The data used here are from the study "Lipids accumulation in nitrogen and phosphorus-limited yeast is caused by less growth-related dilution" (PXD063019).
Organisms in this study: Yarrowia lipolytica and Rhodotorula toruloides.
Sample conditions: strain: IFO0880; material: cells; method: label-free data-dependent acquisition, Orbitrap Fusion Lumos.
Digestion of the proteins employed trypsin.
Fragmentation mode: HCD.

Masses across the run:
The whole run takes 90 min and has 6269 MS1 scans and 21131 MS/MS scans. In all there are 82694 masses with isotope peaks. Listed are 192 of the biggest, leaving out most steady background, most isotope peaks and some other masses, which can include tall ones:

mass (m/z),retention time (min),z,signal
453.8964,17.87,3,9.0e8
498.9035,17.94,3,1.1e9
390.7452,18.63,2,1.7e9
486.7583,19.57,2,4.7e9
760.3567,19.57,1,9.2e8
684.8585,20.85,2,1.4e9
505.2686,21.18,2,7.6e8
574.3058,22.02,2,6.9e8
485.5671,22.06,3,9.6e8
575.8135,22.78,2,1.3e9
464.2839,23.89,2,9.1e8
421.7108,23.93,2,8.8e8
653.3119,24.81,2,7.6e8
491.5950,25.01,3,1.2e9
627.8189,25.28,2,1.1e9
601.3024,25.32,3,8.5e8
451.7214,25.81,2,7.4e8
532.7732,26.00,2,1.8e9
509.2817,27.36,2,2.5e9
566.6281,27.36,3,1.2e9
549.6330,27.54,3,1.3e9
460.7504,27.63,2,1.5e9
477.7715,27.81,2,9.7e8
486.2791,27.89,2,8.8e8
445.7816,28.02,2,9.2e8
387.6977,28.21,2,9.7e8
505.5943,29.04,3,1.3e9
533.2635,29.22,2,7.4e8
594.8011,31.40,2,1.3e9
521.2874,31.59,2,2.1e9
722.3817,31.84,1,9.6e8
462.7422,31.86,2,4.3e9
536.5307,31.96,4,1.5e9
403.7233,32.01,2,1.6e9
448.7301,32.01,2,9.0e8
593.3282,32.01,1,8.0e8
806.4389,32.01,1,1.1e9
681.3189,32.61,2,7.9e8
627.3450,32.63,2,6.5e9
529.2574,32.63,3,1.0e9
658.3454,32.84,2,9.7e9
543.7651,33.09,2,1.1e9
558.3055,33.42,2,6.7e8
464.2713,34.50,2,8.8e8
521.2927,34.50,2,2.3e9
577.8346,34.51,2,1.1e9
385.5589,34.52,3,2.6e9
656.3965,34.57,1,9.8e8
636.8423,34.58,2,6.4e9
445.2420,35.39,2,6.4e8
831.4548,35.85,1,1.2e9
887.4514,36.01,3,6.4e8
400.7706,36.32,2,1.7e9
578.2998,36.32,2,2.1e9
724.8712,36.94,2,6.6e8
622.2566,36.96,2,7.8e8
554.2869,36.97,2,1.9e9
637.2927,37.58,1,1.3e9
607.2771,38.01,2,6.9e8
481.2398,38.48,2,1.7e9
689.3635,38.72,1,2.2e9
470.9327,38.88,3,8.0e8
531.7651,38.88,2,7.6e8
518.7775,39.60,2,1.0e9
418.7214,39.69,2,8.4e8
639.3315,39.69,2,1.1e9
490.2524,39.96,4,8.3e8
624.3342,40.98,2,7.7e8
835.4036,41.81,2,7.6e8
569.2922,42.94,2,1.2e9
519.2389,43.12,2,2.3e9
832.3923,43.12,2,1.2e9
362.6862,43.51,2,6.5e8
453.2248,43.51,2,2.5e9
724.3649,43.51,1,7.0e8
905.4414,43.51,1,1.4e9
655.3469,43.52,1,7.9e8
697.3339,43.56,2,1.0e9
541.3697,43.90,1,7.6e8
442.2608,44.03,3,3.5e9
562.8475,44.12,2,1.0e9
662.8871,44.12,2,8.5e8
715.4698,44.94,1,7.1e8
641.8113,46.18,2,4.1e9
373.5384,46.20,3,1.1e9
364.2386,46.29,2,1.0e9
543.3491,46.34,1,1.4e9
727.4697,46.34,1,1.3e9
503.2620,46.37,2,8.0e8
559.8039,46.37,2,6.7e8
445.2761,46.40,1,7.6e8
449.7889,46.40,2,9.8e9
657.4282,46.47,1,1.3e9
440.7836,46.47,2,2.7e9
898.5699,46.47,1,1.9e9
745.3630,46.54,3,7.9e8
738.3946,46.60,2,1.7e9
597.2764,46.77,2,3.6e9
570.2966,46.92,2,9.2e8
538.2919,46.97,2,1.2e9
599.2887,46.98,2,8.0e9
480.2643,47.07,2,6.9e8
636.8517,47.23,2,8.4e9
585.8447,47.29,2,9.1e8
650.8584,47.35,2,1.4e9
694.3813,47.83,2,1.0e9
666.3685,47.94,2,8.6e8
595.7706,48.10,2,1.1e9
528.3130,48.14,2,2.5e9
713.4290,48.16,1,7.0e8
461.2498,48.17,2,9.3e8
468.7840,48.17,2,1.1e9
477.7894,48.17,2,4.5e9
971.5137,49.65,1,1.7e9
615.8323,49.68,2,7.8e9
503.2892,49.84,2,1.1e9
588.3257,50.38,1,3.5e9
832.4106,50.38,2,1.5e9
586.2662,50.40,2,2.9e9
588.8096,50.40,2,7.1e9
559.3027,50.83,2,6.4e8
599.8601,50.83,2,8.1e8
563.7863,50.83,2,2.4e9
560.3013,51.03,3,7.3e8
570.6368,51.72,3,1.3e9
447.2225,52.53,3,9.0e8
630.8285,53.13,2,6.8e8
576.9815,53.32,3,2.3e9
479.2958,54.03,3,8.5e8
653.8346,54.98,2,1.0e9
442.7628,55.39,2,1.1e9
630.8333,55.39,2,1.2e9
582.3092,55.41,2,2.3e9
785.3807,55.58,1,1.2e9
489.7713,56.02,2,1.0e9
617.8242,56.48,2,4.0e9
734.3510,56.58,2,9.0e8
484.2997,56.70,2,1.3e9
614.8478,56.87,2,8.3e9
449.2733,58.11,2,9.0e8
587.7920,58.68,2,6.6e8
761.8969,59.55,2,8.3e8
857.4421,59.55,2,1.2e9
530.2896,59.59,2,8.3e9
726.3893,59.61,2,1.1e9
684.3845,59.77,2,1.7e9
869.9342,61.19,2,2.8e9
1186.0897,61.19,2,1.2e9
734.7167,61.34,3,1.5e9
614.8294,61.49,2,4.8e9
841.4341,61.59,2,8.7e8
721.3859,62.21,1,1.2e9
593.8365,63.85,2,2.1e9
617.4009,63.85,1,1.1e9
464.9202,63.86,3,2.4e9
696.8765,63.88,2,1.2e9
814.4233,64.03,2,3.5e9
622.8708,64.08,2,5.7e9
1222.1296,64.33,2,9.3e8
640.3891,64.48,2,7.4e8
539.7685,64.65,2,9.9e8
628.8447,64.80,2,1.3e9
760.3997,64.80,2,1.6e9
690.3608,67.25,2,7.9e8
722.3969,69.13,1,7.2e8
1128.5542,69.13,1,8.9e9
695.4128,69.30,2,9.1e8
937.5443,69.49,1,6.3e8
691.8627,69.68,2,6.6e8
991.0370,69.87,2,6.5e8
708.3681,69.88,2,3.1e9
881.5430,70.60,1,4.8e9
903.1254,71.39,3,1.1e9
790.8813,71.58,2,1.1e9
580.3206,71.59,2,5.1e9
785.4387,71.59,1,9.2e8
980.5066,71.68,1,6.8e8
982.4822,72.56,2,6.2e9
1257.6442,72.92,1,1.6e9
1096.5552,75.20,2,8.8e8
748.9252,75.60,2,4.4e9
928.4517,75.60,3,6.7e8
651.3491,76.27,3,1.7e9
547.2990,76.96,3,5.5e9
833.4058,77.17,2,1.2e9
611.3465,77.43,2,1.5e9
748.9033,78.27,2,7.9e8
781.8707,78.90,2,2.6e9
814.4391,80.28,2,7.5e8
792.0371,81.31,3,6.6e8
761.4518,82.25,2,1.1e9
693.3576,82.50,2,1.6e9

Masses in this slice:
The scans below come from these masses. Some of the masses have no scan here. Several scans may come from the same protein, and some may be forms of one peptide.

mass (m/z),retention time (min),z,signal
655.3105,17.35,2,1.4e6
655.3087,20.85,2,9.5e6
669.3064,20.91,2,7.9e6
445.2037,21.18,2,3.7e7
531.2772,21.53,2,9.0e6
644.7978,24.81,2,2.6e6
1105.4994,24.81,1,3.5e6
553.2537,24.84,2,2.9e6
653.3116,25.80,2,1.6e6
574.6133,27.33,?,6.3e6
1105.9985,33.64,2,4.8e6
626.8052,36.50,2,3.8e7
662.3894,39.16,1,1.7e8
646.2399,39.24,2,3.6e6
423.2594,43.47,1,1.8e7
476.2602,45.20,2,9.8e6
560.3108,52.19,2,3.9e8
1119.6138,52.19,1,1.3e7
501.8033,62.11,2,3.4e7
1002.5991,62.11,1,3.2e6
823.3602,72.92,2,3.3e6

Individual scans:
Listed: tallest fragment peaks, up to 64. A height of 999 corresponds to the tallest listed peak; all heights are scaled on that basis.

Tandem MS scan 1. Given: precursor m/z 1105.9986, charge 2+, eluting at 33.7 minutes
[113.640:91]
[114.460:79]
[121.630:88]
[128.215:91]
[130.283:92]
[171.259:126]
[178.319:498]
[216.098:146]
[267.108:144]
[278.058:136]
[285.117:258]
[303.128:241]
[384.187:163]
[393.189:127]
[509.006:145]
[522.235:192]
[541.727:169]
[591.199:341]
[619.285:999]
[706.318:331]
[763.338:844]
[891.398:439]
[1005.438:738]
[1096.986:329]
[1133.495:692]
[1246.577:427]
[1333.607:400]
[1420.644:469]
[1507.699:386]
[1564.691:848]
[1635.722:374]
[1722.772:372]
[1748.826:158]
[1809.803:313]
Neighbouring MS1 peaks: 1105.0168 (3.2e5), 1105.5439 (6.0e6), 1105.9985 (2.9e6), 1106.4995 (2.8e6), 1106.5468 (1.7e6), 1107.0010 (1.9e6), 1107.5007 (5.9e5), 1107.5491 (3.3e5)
Annotation:
393.19	y3
522.24	y4
619.29	y5
706.32	y6
763.34	y7
891.40	y9
1005.44	y10
1133.50	y11
1246.58	y12
1333.61	y13
1420.64	y14
1507.70	y15
1564.69	y16
1635.72	y17
1722.77	y18
1809.80	y19
216.10	b2
303.13	b3
285.12	b3-H2O
384.19	b4-H2O
1096.99	p-H2O++
ID: TNSVSSAGSSSLQNGAGSPEMSR - 99%
From: Proteophosphoglycan ppg4 (AAT19DRAFT_13080, A0A2T0ADI1)

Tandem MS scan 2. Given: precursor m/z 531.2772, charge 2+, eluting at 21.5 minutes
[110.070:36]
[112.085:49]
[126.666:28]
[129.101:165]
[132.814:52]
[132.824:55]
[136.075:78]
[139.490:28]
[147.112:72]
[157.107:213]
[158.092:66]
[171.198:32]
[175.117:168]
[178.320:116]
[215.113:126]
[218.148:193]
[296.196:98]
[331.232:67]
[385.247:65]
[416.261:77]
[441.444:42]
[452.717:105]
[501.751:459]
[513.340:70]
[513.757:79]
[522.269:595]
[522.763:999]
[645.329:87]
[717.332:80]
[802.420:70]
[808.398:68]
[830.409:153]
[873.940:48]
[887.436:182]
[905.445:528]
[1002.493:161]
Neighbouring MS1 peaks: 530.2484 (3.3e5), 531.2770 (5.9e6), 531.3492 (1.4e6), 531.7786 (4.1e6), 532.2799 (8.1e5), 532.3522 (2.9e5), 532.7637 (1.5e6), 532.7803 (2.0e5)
Annotation:
175.12	y1
645.33	y7
808.40	y8
905.45	y9
717.33	b7
830.41	b8
887.44	b9
157.11	y1-H2O
158.09	y1-NH3
215.11	y2-NH3
802.42	a8
522.27	p-H2O++
522.76	p-NH3++
112.09	R-NH3 immonium
136.08	Y immonium
ID: RPYDAGGLGR - 95%
From: protein kinase C (FGENESH: predicted gene_14.205, A0A0K3CMC6)

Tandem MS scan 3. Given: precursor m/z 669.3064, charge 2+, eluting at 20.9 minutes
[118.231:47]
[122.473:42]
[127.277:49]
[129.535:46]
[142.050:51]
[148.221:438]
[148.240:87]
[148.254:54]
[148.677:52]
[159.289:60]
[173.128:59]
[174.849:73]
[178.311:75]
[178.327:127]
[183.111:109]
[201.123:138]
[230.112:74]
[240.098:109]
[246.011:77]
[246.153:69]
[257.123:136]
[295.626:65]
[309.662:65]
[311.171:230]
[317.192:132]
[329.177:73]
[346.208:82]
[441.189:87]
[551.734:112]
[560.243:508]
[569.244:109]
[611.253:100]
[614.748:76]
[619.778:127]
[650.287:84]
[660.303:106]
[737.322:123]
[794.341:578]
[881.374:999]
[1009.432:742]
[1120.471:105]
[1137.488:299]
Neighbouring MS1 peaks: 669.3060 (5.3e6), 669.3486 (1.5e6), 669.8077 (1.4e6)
Annotation:
246.15	y2
317.19	y3
650.29	y5
737.32	y6
794.34	y7
881.37	y8
441.19	y8++
1009.43	y9
1137.49	y10
569.24	y10++
619.78	y11++
201.12	b2
329.18	b3
1120.47	y10-NH3
560.24	y10-H2O++
611.25	y11-NH3++
183.11	b2-H2O
311.17	b3-H2O
173.13	a2
660.30	p-H2O++
230.11	TQ internal
257.12	QQ internal
ID: VTQQSGSW(diox)DAAR - 90%
From: RHTO0S17e01354g1_1 (RHTO0S_17e01354g, A0A061BEC1)

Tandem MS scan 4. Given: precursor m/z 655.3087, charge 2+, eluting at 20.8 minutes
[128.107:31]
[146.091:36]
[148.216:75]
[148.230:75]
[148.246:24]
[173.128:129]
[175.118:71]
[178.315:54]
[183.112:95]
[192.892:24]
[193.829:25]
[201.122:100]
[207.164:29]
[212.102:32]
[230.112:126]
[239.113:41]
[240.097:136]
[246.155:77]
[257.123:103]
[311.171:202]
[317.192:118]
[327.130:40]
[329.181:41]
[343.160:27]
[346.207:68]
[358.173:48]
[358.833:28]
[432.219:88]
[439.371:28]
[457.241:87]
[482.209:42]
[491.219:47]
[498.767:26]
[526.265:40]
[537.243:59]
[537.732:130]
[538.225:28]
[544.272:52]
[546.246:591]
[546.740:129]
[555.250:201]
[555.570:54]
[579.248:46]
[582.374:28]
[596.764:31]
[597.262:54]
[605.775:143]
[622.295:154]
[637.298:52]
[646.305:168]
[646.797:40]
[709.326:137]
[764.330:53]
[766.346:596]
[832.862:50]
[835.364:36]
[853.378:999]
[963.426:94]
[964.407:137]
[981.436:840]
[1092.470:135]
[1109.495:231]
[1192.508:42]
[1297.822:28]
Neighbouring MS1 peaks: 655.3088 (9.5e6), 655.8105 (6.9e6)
Against scan 3, this peptide measures about 28.00 Da lighter. Recurring here: that scan's b2, b3, y2 and y3. Shifted by that mass: that scan's y5 to 622.30, y6 to 709.33, y7 to 766.35, y8 to 853.38, y9 to 981.44.
Annotation:
175.12	y1
246.16	y2
317.19	y3
432.22	y4
622.30	y5
709.33	y6
766.35	y7
853.38	y8
981.44	y9
491.22	y9++
1109.50	y10
555.25	y10++
605.78	y11++
201.12	b2
329.18	b3
457.24	b4
544.27	b5
835.36	y8-H2O
963.43	y9-H2O
964.41	y9-NH3
1092.47	y10-NH3
546.25	y10-H2O++
546.74	y10-NH3++
596.76	y11-H2O++
597.26	y11-NH3++
183.11	b2-H2O
311.17	b3-H2O
526.27	b5-H2O
173.13	a2
646.31	p-H2O++
646.80	p-NH3++
212.10	TQ-H2O internal
230.11	TQ internal
257.12	QQ internal
358.17	TQQ internal
ID: VTQQSGSW(kyn)DAAR - 90%
From: RHTO0S17e01354g1_1 (RHTO0S_17e01354g, A0A061BEC1)

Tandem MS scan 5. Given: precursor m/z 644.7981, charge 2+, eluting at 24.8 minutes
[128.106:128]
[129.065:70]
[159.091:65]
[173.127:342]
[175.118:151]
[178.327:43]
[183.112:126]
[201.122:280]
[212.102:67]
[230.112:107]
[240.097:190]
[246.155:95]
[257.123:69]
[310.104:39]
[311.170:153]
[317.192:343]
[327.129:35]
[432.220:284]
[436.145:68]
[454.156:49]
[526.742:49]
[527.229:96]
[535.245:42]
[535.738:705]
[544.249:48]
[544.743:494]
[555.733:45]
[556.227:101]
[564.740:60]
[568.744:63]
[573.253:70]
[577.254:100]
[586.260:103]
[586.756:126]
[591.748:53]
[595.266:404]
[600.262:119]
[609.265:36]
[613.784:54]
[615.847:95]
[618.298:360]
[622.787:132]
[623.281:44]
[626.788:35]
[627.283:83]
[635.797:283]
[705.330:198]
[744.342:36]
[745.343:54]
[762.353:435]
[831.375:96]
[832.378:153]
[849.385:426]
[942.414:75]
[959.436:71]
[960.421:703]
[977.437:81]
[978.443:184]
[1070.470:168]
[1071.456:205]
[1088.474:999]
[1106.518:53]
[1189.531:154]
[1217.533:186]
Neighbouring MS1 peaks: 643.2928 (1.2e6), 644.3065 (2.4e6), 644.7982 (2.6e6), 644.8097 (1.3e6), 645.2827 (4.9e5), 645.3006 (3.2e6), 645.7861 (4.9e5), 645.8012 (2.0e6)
Against scan 4, the neutral mass is about 21.02 Da lighter. Recurring here: that scan's b2, y1, y2, y3 and y4. Shifted by that mass, divided by the ion's charge: that scan's y9 to 960.42, y10 to 1088.47, y10++ to 544.74, y11++ to 595.27.
Annotation:
175.12	y1
246.16	y2
317.19	y3
432.22	y4
618.30	y5
705.33	y6
762.35	y7
849.39	y8
960.42	y9
1088.47	y10
544.74	y10++
1189.53	y11
595.27	y11++
201.12	b2
744.34	y7-H2O
831.38	y8-H2O
942.41	y9-H2O
1070.47	y10-H2O
1071.46	y10-NH3
535.74	y10-H2O++
586.26	y11-H2O++
586.76	y11-NH3++
183.11	b2-H2O
311.17	b3-H2O
173.13	a2
635.80	p-H2O++
212.10	QQ(-nh3)-CO internal
230.11	TQ internal
240.10	QQ(-nh3) internal
327.13	QQ(-nh3)S internal
159.09	W immonium
ID: VTQQ(-nh3)SGSWDAAR - 70%
From: RHTO0S17e01354g1_1 (RHTO0S_17e01354g, A0A061BEC1), if the peptide is right

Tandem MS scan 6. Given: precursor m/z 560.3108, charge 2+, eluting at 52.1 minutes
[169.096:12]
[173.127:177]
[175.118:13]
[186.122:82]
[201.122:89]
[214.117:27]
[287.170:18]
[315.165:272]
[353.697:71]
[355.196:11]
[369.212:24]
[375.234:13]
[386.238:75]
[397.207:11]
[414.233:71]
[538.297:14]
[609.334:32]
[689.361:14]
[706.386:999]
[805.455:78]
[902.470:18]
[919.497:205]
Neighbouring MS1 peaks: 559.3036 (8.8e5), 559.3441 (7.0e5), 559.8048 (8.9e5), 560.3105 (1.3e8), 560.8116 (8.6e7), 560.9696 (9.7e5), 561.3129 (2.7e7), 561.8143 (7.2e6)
Annotation:
175.12	y1
375.23	y3
538.30	y4
609.33	y5
706.39	y6
353.70	y6++
805.46	y7
919.50	y8
201.12	b2
315.17	b3
414.23	b4
689.36	y6-NH3
902.47	y8-NH3
397.21	b4-NH3
173.13	a2
287.17	a3
386.24	a4
169.10	PA internal
186.12	NV-CO internal
214.12	NV internal
ID: SLNVPAYSIR - 99%
From: RHTO0S17e01354g1_1 (RHTO0S_17e01354g, A0A061BEC1)

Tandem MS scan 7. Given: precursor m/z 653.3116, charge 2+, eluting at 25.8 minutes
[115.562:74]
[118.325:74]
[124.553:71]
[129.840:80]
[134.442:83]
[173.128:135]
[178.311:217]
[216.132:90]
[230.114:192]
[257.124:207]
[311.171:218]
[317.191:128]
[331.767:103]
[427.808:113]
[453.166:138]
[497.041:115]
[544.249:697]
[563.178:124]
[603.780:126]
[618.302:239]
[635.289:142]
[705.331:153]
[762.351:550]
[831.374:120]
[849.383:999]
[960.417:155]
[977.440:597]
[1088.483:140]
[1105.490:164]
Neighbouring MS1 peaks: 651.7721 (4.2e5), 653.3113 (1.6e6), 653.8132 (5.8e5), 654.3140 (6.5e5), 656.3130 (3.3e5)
Compared with scan 4, this peptide measures about 3.99 Da lighter. Shared peaks include scan 4's y3. Shifted by that mass: scan 4's y5 to 618.30, y6 to 705.33, y7 to 762.35, y8 to 849.38, y9 to 977.44.
Annotation:
317.19	y3
618.30	y5
705.33	y6
762.35	y7
849.38	y8
977.44	y9
1105.49	y10
603.78	y11++
831.37	y8-H2O
960.42	y9-NH3
1088.48	y10-NH3
544.25	y10-H2O++
311.17	b3-H2O
173.13	a2
230.11	TQ internal
257.12	QQ internal
ID: VTQQSGSWDAAR - 99%
From: RHTO0S17e01354g1_1 (RHTO0S_17e01354g, A0A061BEC1)

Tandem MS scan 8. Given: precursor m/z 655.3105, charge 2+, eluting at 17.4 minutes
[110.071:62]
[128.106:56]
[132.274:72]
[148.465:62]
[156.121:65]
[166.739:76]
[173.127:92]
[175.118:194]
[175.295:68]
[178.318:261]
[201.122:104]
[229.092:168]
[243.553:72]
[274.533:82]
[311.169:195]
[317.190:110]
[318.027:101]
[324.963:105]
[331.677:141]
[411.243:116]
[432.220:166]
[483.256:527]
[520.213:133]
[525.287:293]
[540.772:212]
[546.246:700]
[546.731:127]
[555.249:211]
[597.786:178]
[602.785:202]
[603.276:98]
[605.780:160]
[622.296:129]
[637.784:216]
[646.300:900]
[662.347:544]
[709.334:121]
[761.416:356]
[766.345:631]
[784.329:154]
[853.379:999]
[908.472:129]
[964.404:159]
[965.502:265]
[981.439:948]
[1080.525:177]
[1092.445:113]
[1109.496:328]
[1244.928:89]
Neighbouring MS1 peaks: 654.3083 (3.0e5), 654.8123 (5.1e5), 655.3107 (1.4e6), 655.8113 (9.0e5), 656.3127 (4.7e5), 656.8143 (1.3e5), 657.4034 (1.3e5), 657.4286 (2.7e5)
Same precursor as scan 4, but 3 min earlier. Recurring here: that scan's y5, y6, y7, y8, y9, y10, y10++ and y11++.
Annotation:
175.12	y1
317.19	y3
432.22	y4
622.30	y5
709.33	y6
766.35	y7
853.38	y8
981.44	y9
1109.50	y10
555.25	y10++
605.78	y11++
201.12	b2
964.40	y9-NH3
546.25	y10-H2O++
546.73	y10-NH3++
311.17	b3-H2O
173.13	a2
646.30	p-H2O++
ID: VTQQSGSW(kyn)DAAR - 90%
From: RHTO0S17e01354g1_1 (RHTO0S_17e01354g, A0A061BEC1)

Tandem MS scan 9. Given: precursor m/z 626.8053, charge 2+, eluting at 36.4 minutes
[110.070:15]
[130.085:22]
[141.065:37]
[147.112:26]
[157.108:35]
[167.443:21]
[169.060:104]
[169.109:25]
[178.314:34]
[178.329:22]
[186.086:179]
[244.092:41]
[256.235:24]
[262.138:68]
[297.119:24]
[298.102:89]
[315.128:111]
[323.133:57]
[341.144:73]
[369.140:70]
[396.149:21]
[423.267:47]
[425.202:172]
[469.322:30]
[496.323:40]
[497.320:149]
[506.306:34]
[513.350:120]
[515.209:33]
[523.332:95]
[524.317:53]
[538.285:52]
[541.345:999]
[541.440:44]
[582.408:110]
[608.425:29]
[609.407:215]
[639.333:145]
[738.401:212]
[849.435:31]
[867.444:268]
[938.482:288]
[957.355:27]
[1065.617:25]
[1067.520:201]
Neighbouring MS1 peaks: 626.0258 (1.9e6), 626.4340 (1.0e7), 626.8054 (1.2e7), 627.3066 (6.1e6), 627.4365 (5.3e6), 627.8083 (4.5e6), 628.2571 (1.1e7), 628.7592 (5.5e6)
Annotation:
147.11	y1
262.14	y2
425.20	y3
538.29	y4
639.33	y5
738.40	y6
867.44	y7
938.48	y8
1067.52	y9
186.09	b2
315.13	b3
515.21	b5
130.09	y1-NH3
849.44	y7-H2O
169.06	b2-NH3
297.12	b3-H2O
298.10	b3-NH3
369.14	b4-NH3
244.09	NE internal
ID: ANEAEVTIYDK - 99%
From: protein kinase C (FGENESH: predicted gene_14.205, A0A0K3CMC6)

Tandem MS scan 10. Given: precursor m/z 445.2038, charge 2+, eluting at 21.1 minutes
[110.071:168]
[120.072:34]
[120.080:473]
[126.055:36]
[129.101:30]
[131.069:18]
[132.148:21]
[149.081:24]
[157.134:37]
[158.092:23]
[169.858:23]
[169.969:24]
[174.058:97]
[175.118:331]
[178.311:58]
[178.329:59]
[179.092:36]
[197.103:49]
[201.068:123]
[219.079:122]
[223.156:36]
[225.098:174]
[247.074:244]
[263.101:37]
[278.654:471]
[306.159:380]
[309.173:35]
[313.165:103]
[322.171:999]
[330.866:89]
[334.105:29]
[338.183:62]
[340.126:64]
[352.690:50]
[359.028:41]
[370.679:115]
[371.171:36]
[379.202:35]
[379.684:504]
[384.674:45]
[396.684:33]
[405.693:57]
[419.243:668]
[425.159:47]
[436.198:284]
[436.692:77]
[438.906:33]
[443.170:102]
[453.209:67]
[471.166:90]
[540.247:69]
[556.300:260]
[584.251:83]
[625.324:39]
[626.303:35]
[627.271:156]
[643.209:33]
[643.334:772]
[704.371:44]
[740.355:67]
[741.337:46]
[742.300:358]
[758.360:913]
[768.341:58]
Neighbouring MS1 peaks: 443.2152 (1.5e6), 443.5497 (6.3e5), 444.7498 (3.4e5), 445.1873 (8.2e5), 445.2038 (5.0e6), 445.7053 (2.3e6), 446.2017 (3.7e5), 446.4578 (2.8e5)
Annotation:
175.12	y1
306.16	y2
419.24	y3
556.30	y4
278.65	y4++
643.33	y5
322.17	y5++
758.36	y6
379.68	y6++
247.07	b2
334.11	b3
471.17	b4
584.25	b5
158.09	y1-NH3
625.32	y5-H2O
626.30	y5-NH3
313.17	y5-H2O++
740.36	y6-H2O
741.34	y6-NH3
370.68	y6-H2O++
371.17	y6-NH3++
219.08	a2
443.17	a4
436.20	p-H2O++
436.69	p-NH3++
197.10	SH-CO internal
225.10	SH internal
338.18	SHI internal
340.13	DSH internal
453.21	DSHI internal
110.07	H immonium
ID: MDSHIMR - 99%
From: RHTO0S17e01354g1_1 (RHTO0S_17e01354g, A0A061BEC1)

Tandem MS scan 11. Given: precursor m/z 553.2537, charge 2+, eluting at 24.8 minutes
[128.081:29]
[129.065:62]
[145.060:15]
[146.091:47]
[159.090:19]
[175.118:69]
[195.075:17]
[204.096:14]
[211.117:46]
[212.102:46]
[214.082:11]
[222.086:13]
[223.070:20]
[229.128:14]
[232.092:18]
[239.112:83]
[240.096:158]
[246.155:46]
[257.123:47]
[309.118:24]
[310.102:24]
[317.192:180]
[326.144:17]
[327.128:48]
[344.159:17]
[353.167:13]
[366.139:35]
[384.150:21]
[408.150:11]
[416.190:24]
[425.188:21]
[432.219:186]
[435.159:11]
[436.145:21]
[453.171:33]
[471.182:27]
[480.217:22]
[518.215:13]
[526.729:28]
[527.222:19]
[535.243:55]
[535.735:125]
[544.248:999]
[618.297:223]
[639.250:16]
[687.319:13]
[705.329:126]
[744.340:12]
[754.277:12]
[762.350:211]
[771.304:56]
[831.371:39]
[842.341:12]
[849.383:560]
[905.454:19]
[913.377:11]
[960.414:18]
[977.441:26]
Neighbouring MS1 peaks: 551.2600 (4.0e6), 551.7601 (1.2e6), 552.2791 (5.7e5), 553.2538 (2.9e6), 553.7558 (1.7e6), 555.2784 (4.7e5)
Against scan 7, the neutral mass is about 200.12 Da lighter. Shared peaks include that scan's y3, y5, y6, y7, y8 and y9.
Annotation:
175.12	y1
246.16	y2
317.19	y3
432.22	y4
618.30	y5
705.33	y6
353.17	y6++
762.35	y7
849.38	y8
977.44	y9
257.12	b2
344.16	b3
687.32	y6-H2O
744.34	y7-H2O
831.37	y8-H2O
416.19	y8-H2O++
960.41	y9-NH3
480.22	y9-H2O++
239.11	b2-H2O
240.10	b2-NH3
326.14	b3-H2O
327.13	b3-NH3
384.15	b4-NH3
471.18	b5-NH3
771.30	b7-H2O
842.34	b8-H2O
913.38	b9-H2O
229.13	a2
544.25	p-H2O++
145.06	SG internal
214.08	SGS-H2O internal
232.09	SGS internal
159.09	W immonium
ID: QQSGSWDAAR - 99%
From: RHTO0S17e01354g1_1 (RHTO0S_17e01354g, A0A061BEC1)

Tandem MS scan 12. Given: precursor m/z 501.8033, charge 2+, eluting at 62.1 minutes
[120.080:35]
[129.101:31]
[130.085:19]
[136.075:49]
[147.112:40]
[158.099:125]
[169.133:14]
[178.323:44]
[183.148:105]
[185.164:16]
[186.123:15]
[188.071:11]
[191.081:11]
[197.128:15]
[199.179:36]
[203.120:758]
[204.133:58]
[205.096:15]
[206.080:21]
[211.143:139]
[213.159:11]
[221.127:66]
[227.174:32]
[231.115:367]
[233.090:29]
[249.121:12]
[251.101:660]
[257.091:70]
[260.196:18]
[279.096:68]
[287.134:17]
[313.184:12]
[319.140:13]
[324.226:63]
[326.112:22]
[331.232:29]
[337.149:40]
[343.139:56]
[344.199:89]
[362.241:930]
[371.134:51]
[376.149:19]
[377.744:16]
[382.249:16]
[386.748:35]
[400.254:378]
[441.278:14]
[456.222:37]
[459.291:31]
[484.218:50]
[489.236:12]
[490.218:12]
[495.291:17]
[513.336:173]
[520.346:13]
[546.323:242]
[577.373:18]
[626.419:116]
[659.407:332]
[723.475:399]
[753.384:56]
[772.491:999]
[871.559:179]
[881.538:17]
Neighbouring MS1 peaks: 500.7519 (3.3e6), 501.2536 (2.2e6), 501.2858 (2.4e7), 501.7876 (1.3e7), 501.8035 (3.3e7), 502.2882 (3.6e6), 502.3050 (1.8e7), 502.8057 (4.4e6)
Annotation:
147.11	y1
260.20	y2
331.23	y3
459.29	y4
546.32	y5
659.41	y6
772.49	y7
386.75	y7++
871.56	y8
231.12	b2
344.20	b3
129.10	y1-H2O
130.09	y1-NH3
441.28	y4-H2O
377.74	y7-H2O++
203.12	a2
185.16	VL-CO internal
199.18	LL-CO internal
213.16	VL internal
227.17	LL internal
287.13	SQA internal
313.18	QAL internal
ID: MVLLSQALK - 99%
From: protein kinase C (FGENESH: predicted gene_14.205, A0A0K3CMC6)

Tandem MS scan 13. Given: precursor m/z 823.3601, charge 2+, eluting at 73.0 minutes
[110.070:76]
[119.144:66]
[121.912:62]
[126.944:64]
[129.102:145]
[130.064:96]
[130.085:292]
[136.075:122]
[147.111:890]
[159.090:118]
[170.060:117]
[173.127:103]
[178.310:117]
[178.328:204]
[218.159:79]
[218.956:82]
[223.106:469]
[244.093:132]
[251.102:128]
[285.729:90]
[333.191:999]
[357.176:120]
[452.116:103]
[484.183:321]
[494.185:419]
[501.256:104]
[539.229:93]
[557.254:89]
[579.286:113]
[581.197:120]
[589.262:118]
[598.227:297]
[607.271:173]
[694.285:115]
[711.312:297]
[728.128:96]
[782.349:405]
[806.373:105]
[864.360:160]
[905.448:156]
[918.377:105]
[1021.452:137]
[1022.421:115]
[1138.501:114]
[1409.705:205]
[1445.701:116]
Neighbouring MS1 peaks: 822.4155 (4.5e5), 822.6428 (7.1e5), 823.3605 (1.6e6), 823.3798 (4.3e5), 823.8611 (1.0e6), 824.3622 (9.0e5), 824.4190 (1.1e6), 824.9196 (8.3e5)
Annotation:
147.11	y1
333.19	y2
484.18	y3
598.23	y4
711.31	y5
782.35	y6
251.10	b2
494.19	b4
607.27	b5
129.10	y1-H2O
130.09	y1-NH3
581.20	y4-NH3
694.29	y5-NH3
1022.42	y8-NH3
589.26	b5-H2O
918.38	b8-NH3
223.11	a2
244.09	QD internal
357.18	QDL internal
136.08	Y immonium
159.09	W immonium
ID: SYQDLQEALNC(triox)WK - 90%
From: RHTO0S17e01354g1_1 (RHTO0S_17e01354g, A0A061BEC1)

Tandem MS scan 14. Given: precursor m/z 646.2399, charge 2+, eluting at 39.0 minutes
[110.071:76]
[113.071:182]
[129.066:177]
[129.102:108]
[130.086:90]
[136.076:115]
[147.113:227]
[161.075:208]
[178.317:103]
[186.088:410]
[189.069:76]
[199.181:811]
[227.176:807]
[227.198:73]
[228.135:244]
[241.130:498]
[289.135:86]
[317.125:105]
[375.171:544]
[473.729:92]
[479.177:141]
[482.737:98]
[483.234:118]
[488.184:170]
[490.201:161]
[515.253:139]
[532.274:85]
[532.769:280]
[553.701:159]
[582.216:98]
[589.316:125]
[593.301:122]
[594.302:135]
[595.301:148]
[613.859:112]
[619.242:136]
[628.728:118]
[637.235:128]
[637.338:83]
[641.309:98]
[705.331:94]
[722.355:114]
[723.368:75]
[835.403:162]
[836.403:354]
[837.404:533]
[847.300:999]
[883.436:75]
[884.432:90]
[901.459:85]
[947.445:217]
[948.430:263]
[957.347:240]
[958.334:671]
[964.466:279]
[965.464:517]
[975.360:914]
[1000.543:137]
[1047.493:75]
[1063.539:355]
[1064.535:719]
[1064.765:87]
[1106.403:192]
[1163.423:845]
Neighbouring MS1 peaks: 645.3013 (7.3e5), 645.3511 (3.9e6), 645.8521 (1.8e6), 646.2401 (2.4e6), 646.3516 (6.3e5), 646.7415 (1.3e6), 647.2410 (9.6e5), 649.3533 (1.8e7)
Annotation:
147.11	y1
375.17	y2
490.20	y3
619.24	y4
847.30	y5
975.36	y6
488.18	y6++
1106.40	y7
553.70	y7++
1163.42	y8
582.22	y8++
129.07	b2
186.09	b3
317.13	b4
129.10	y1-H2O
130.09	y1-NH3
957.35	y6-H2O
958.33	y6-NH3
479.18	y6-H2O++
289.14	a4
637.24	p-H2O++
161.08	GM-CO internal
189.07	GM internal
ID: GAGMQC(nem)EDC(nem)K - 99%
From: protein kinase C (FGENESH: predicted gene_14.205, A0A0K3CMC6)

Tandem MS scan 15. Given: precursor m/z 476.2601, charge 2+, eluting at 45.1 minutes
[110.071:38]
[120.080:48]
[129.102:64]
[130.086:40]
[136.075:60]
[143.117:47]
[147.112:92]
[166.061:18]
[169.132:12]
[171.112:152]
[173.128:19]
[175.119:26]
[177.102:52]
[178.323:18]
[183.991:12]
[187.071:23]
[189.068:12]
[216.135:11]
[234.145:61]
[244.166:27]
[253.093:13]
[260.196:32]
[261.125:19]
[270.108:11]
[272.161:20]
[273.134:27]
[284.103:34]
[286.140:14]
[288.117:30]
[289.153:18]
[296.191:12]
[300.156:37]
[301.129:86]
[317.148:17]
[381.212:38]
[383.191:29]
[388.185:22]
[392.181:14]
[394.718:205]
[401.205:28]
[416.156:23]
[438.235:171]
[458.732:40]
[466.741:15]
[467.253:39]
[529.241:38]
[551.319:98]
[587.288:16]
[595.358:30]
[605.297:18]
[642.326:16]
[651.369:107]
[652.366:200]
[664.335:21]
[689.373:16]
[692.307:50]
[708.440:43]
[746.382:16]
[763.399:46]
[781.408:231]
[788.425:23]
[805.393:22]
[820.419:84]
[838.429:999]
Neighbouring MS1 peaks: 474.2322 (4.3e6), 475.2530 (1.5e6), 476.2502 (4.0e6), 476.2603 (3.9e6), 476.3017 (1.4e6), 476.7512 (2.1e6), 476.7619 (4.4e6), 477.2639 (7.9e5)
Annotation:
147.11	y1
234.15	y2
381.21	y3
438.24	y4
551.32	y5
652.37	y6
781.41	y7
838.43	y8
171.11	b2
300.16	b3
401.21	b4
129.10	y1-H2O
130.09	y1-NH3
216.14	y2-H2O
763.40	y7-H2O
820.42	y8-H2O
383.19	b4-H2O
143.12	a2
272.16	a3
467.25	p-H2O++
187.07	GE internal
270.11	GET-H2O internal
288.12	GET internal
120.08	F immonium
ID: IGETLGFSK - 99%
From: Proteophosphoglycan ppg4 (AAT19DRAFT_13080, A0A2T0ADI1)

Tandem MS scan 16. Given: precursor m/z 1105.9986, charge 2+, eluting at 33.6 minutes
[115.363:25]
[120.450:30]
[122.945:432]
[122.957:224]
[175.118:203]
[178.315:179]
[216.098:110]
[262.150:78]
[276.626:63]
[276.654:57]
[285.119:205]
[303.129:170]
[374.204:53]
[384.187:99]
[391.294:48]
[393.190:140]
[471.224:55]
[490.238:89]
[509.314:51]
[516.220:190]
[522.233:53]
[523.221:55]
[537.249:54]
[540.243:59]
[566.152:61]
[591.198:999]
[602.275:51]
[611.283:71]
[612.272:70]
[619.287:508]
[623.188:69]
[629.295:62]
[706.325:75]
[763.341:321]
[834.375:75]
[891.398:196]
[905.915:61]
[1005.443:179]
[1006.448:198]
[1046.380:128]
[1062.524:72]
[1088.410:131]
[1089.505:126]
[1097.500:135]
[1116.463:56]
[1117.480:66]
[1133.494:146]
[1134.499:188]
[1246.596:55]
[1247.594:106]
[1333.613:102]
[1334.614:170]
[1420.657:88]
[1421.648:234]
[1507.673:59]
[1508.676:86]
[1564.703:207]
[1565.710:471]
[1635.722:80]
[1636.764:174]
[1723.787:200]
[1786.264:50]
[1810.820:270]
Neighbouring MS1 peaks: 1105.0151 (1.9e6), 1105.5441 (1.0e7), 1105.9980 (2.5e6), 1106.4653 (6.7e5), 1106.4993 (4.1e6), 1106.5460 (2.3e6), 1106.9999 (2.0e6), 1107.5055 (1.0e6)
Same precursor as scan 1 and at about the same time. The peaks in common include that scan's y10, y11, y12, y13, y14, y15, y16 and y17.
Annotation:
175.12	y1
262.15	y2
393.19	y3
522.23	y4
619.29	y5
706.33	y6
763.34	y7
834.38	y8
891.40	y9
1005.44	y10
1133.49	y11
1246.60	y12
1333.61	y13
1420.66	y14
1507.67	y15
1564.70	y16
1635.72	y17
216.10	b2
303.13	b3
1116.46	y11-NH3
285.12	b3-H2O
384.19	b4-H2O
471.22	b5-H2O
629.30	b7-H2O
1097.50	p-NH3++
1006.45	y10 iso1
1134.50	y11 iso1
1508.68	y15 iso1
ID: TNSVSSAGSSSLQNGAGSPEMSR - 99%
From: Proteophosphoglycan ppg4 (AAT19DRAFT_13080, A0A2T0ADI1)

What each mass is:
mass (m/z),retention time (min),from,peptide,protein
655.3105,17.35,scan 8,VTQQSGSW(kyn)DAAR,RHTO0S17e01354g1_1 (A0A061BEC1)
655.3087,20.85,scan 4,VTQQSGSW(kyn)DAAR,RHTO0S17e01354g1_1 (A0A061BEC1)
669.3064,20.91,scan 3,VTQQSGSW(diox)DAAR,RHTO0S17e01354g1_1 (A0A061BEC1)
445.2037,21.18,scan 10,MDSHIMR,RHTO0S17e01354g1_1 (A0A061BEC1)
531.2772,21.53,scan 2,RPYDAGGLGR,protein kinase C (A0A0K3CMC6)
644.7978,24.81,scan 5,VTQQ(-nh3)SGSWDAAR (uncertain),"RHTO0S17e01354g1_1 (A0A061BEC1), if the peptide is right"
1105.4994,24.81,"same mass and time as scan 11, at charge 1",QQSGSWDAAR,RHTO0S17e01354g1_1 (A0A061BEC1)
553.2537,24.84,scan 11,QQSGSWDAAR,RHTO0S17e01354g1_1 (A0A061BEC1)
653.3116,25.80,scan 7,VTQQSGSWDAAR,RHTO0S17e01354g1_1 (A0A061BEC1)
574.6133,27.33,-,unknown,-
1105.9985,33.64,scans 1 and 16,TNSVSSAGSSSLQNGAGSPEMSR,Proteophosphoglycan ppg4 (A0A2T0ADI1)
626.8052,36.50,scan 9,ANEAEVTIYDK,protein kinase C (A0A0K3CMC6)
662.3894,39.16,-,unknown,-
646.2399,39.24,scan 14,GAGMQC(nem)EDC(nem)K,protein kinase C (A0A0K3CMC6)
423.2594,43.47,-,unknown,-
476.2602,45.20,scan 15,IGETLGFSK,Proteophosphoglycan ppg4 (A0A2T0ADI1)
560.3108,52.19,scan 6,SLNVPAYSIR,RHTO0S17e01354g1_1 (A0A061BEC1)
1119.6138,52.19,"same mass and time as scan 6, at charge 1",SLNVPAYSIR,RHTO0S17e01354g1_1 (A0A061BEC1)
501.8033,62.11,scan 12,MVLLSQALK,protein kinase C (A0A0K3CMC6)
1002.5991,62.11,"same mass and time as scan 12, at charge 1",MVLLSQALK,protein kinase C (A0A0K3CMC6)
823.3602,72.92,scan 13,SYQDLQEALNC(triox)WK,RHTO0S17e01354g1_1 (A0A061BEC1)

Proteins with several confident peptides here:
- Scans 1, 15 and 16: 2 peptides of Proteophosphoglycan ppg4 (AAT19DRAFT_13080, A0A2T0ADI1). These scans cover residues 3-11 and 426-448 of its 952 residues.
- Scans 2, 9, 12 and 14: 4 peptides of protein kinase C (FGENESH: predicted gene_14.205, A0A0K3CMC6). These scans cover residues 712-720, 812-822, 934-943 and 983-992 of its 1715 residues.
- Scans 3, 4, 6, 7, 8, 10, 11 and 13: 5 peptides of RHTO0S17e01354g1_1 (RHTO0S_17e01354g, A0A061BEC1). These scans cover residues 11-22, 44-53 and 79-98 of its 130 residues. Scan 5 may belong here too.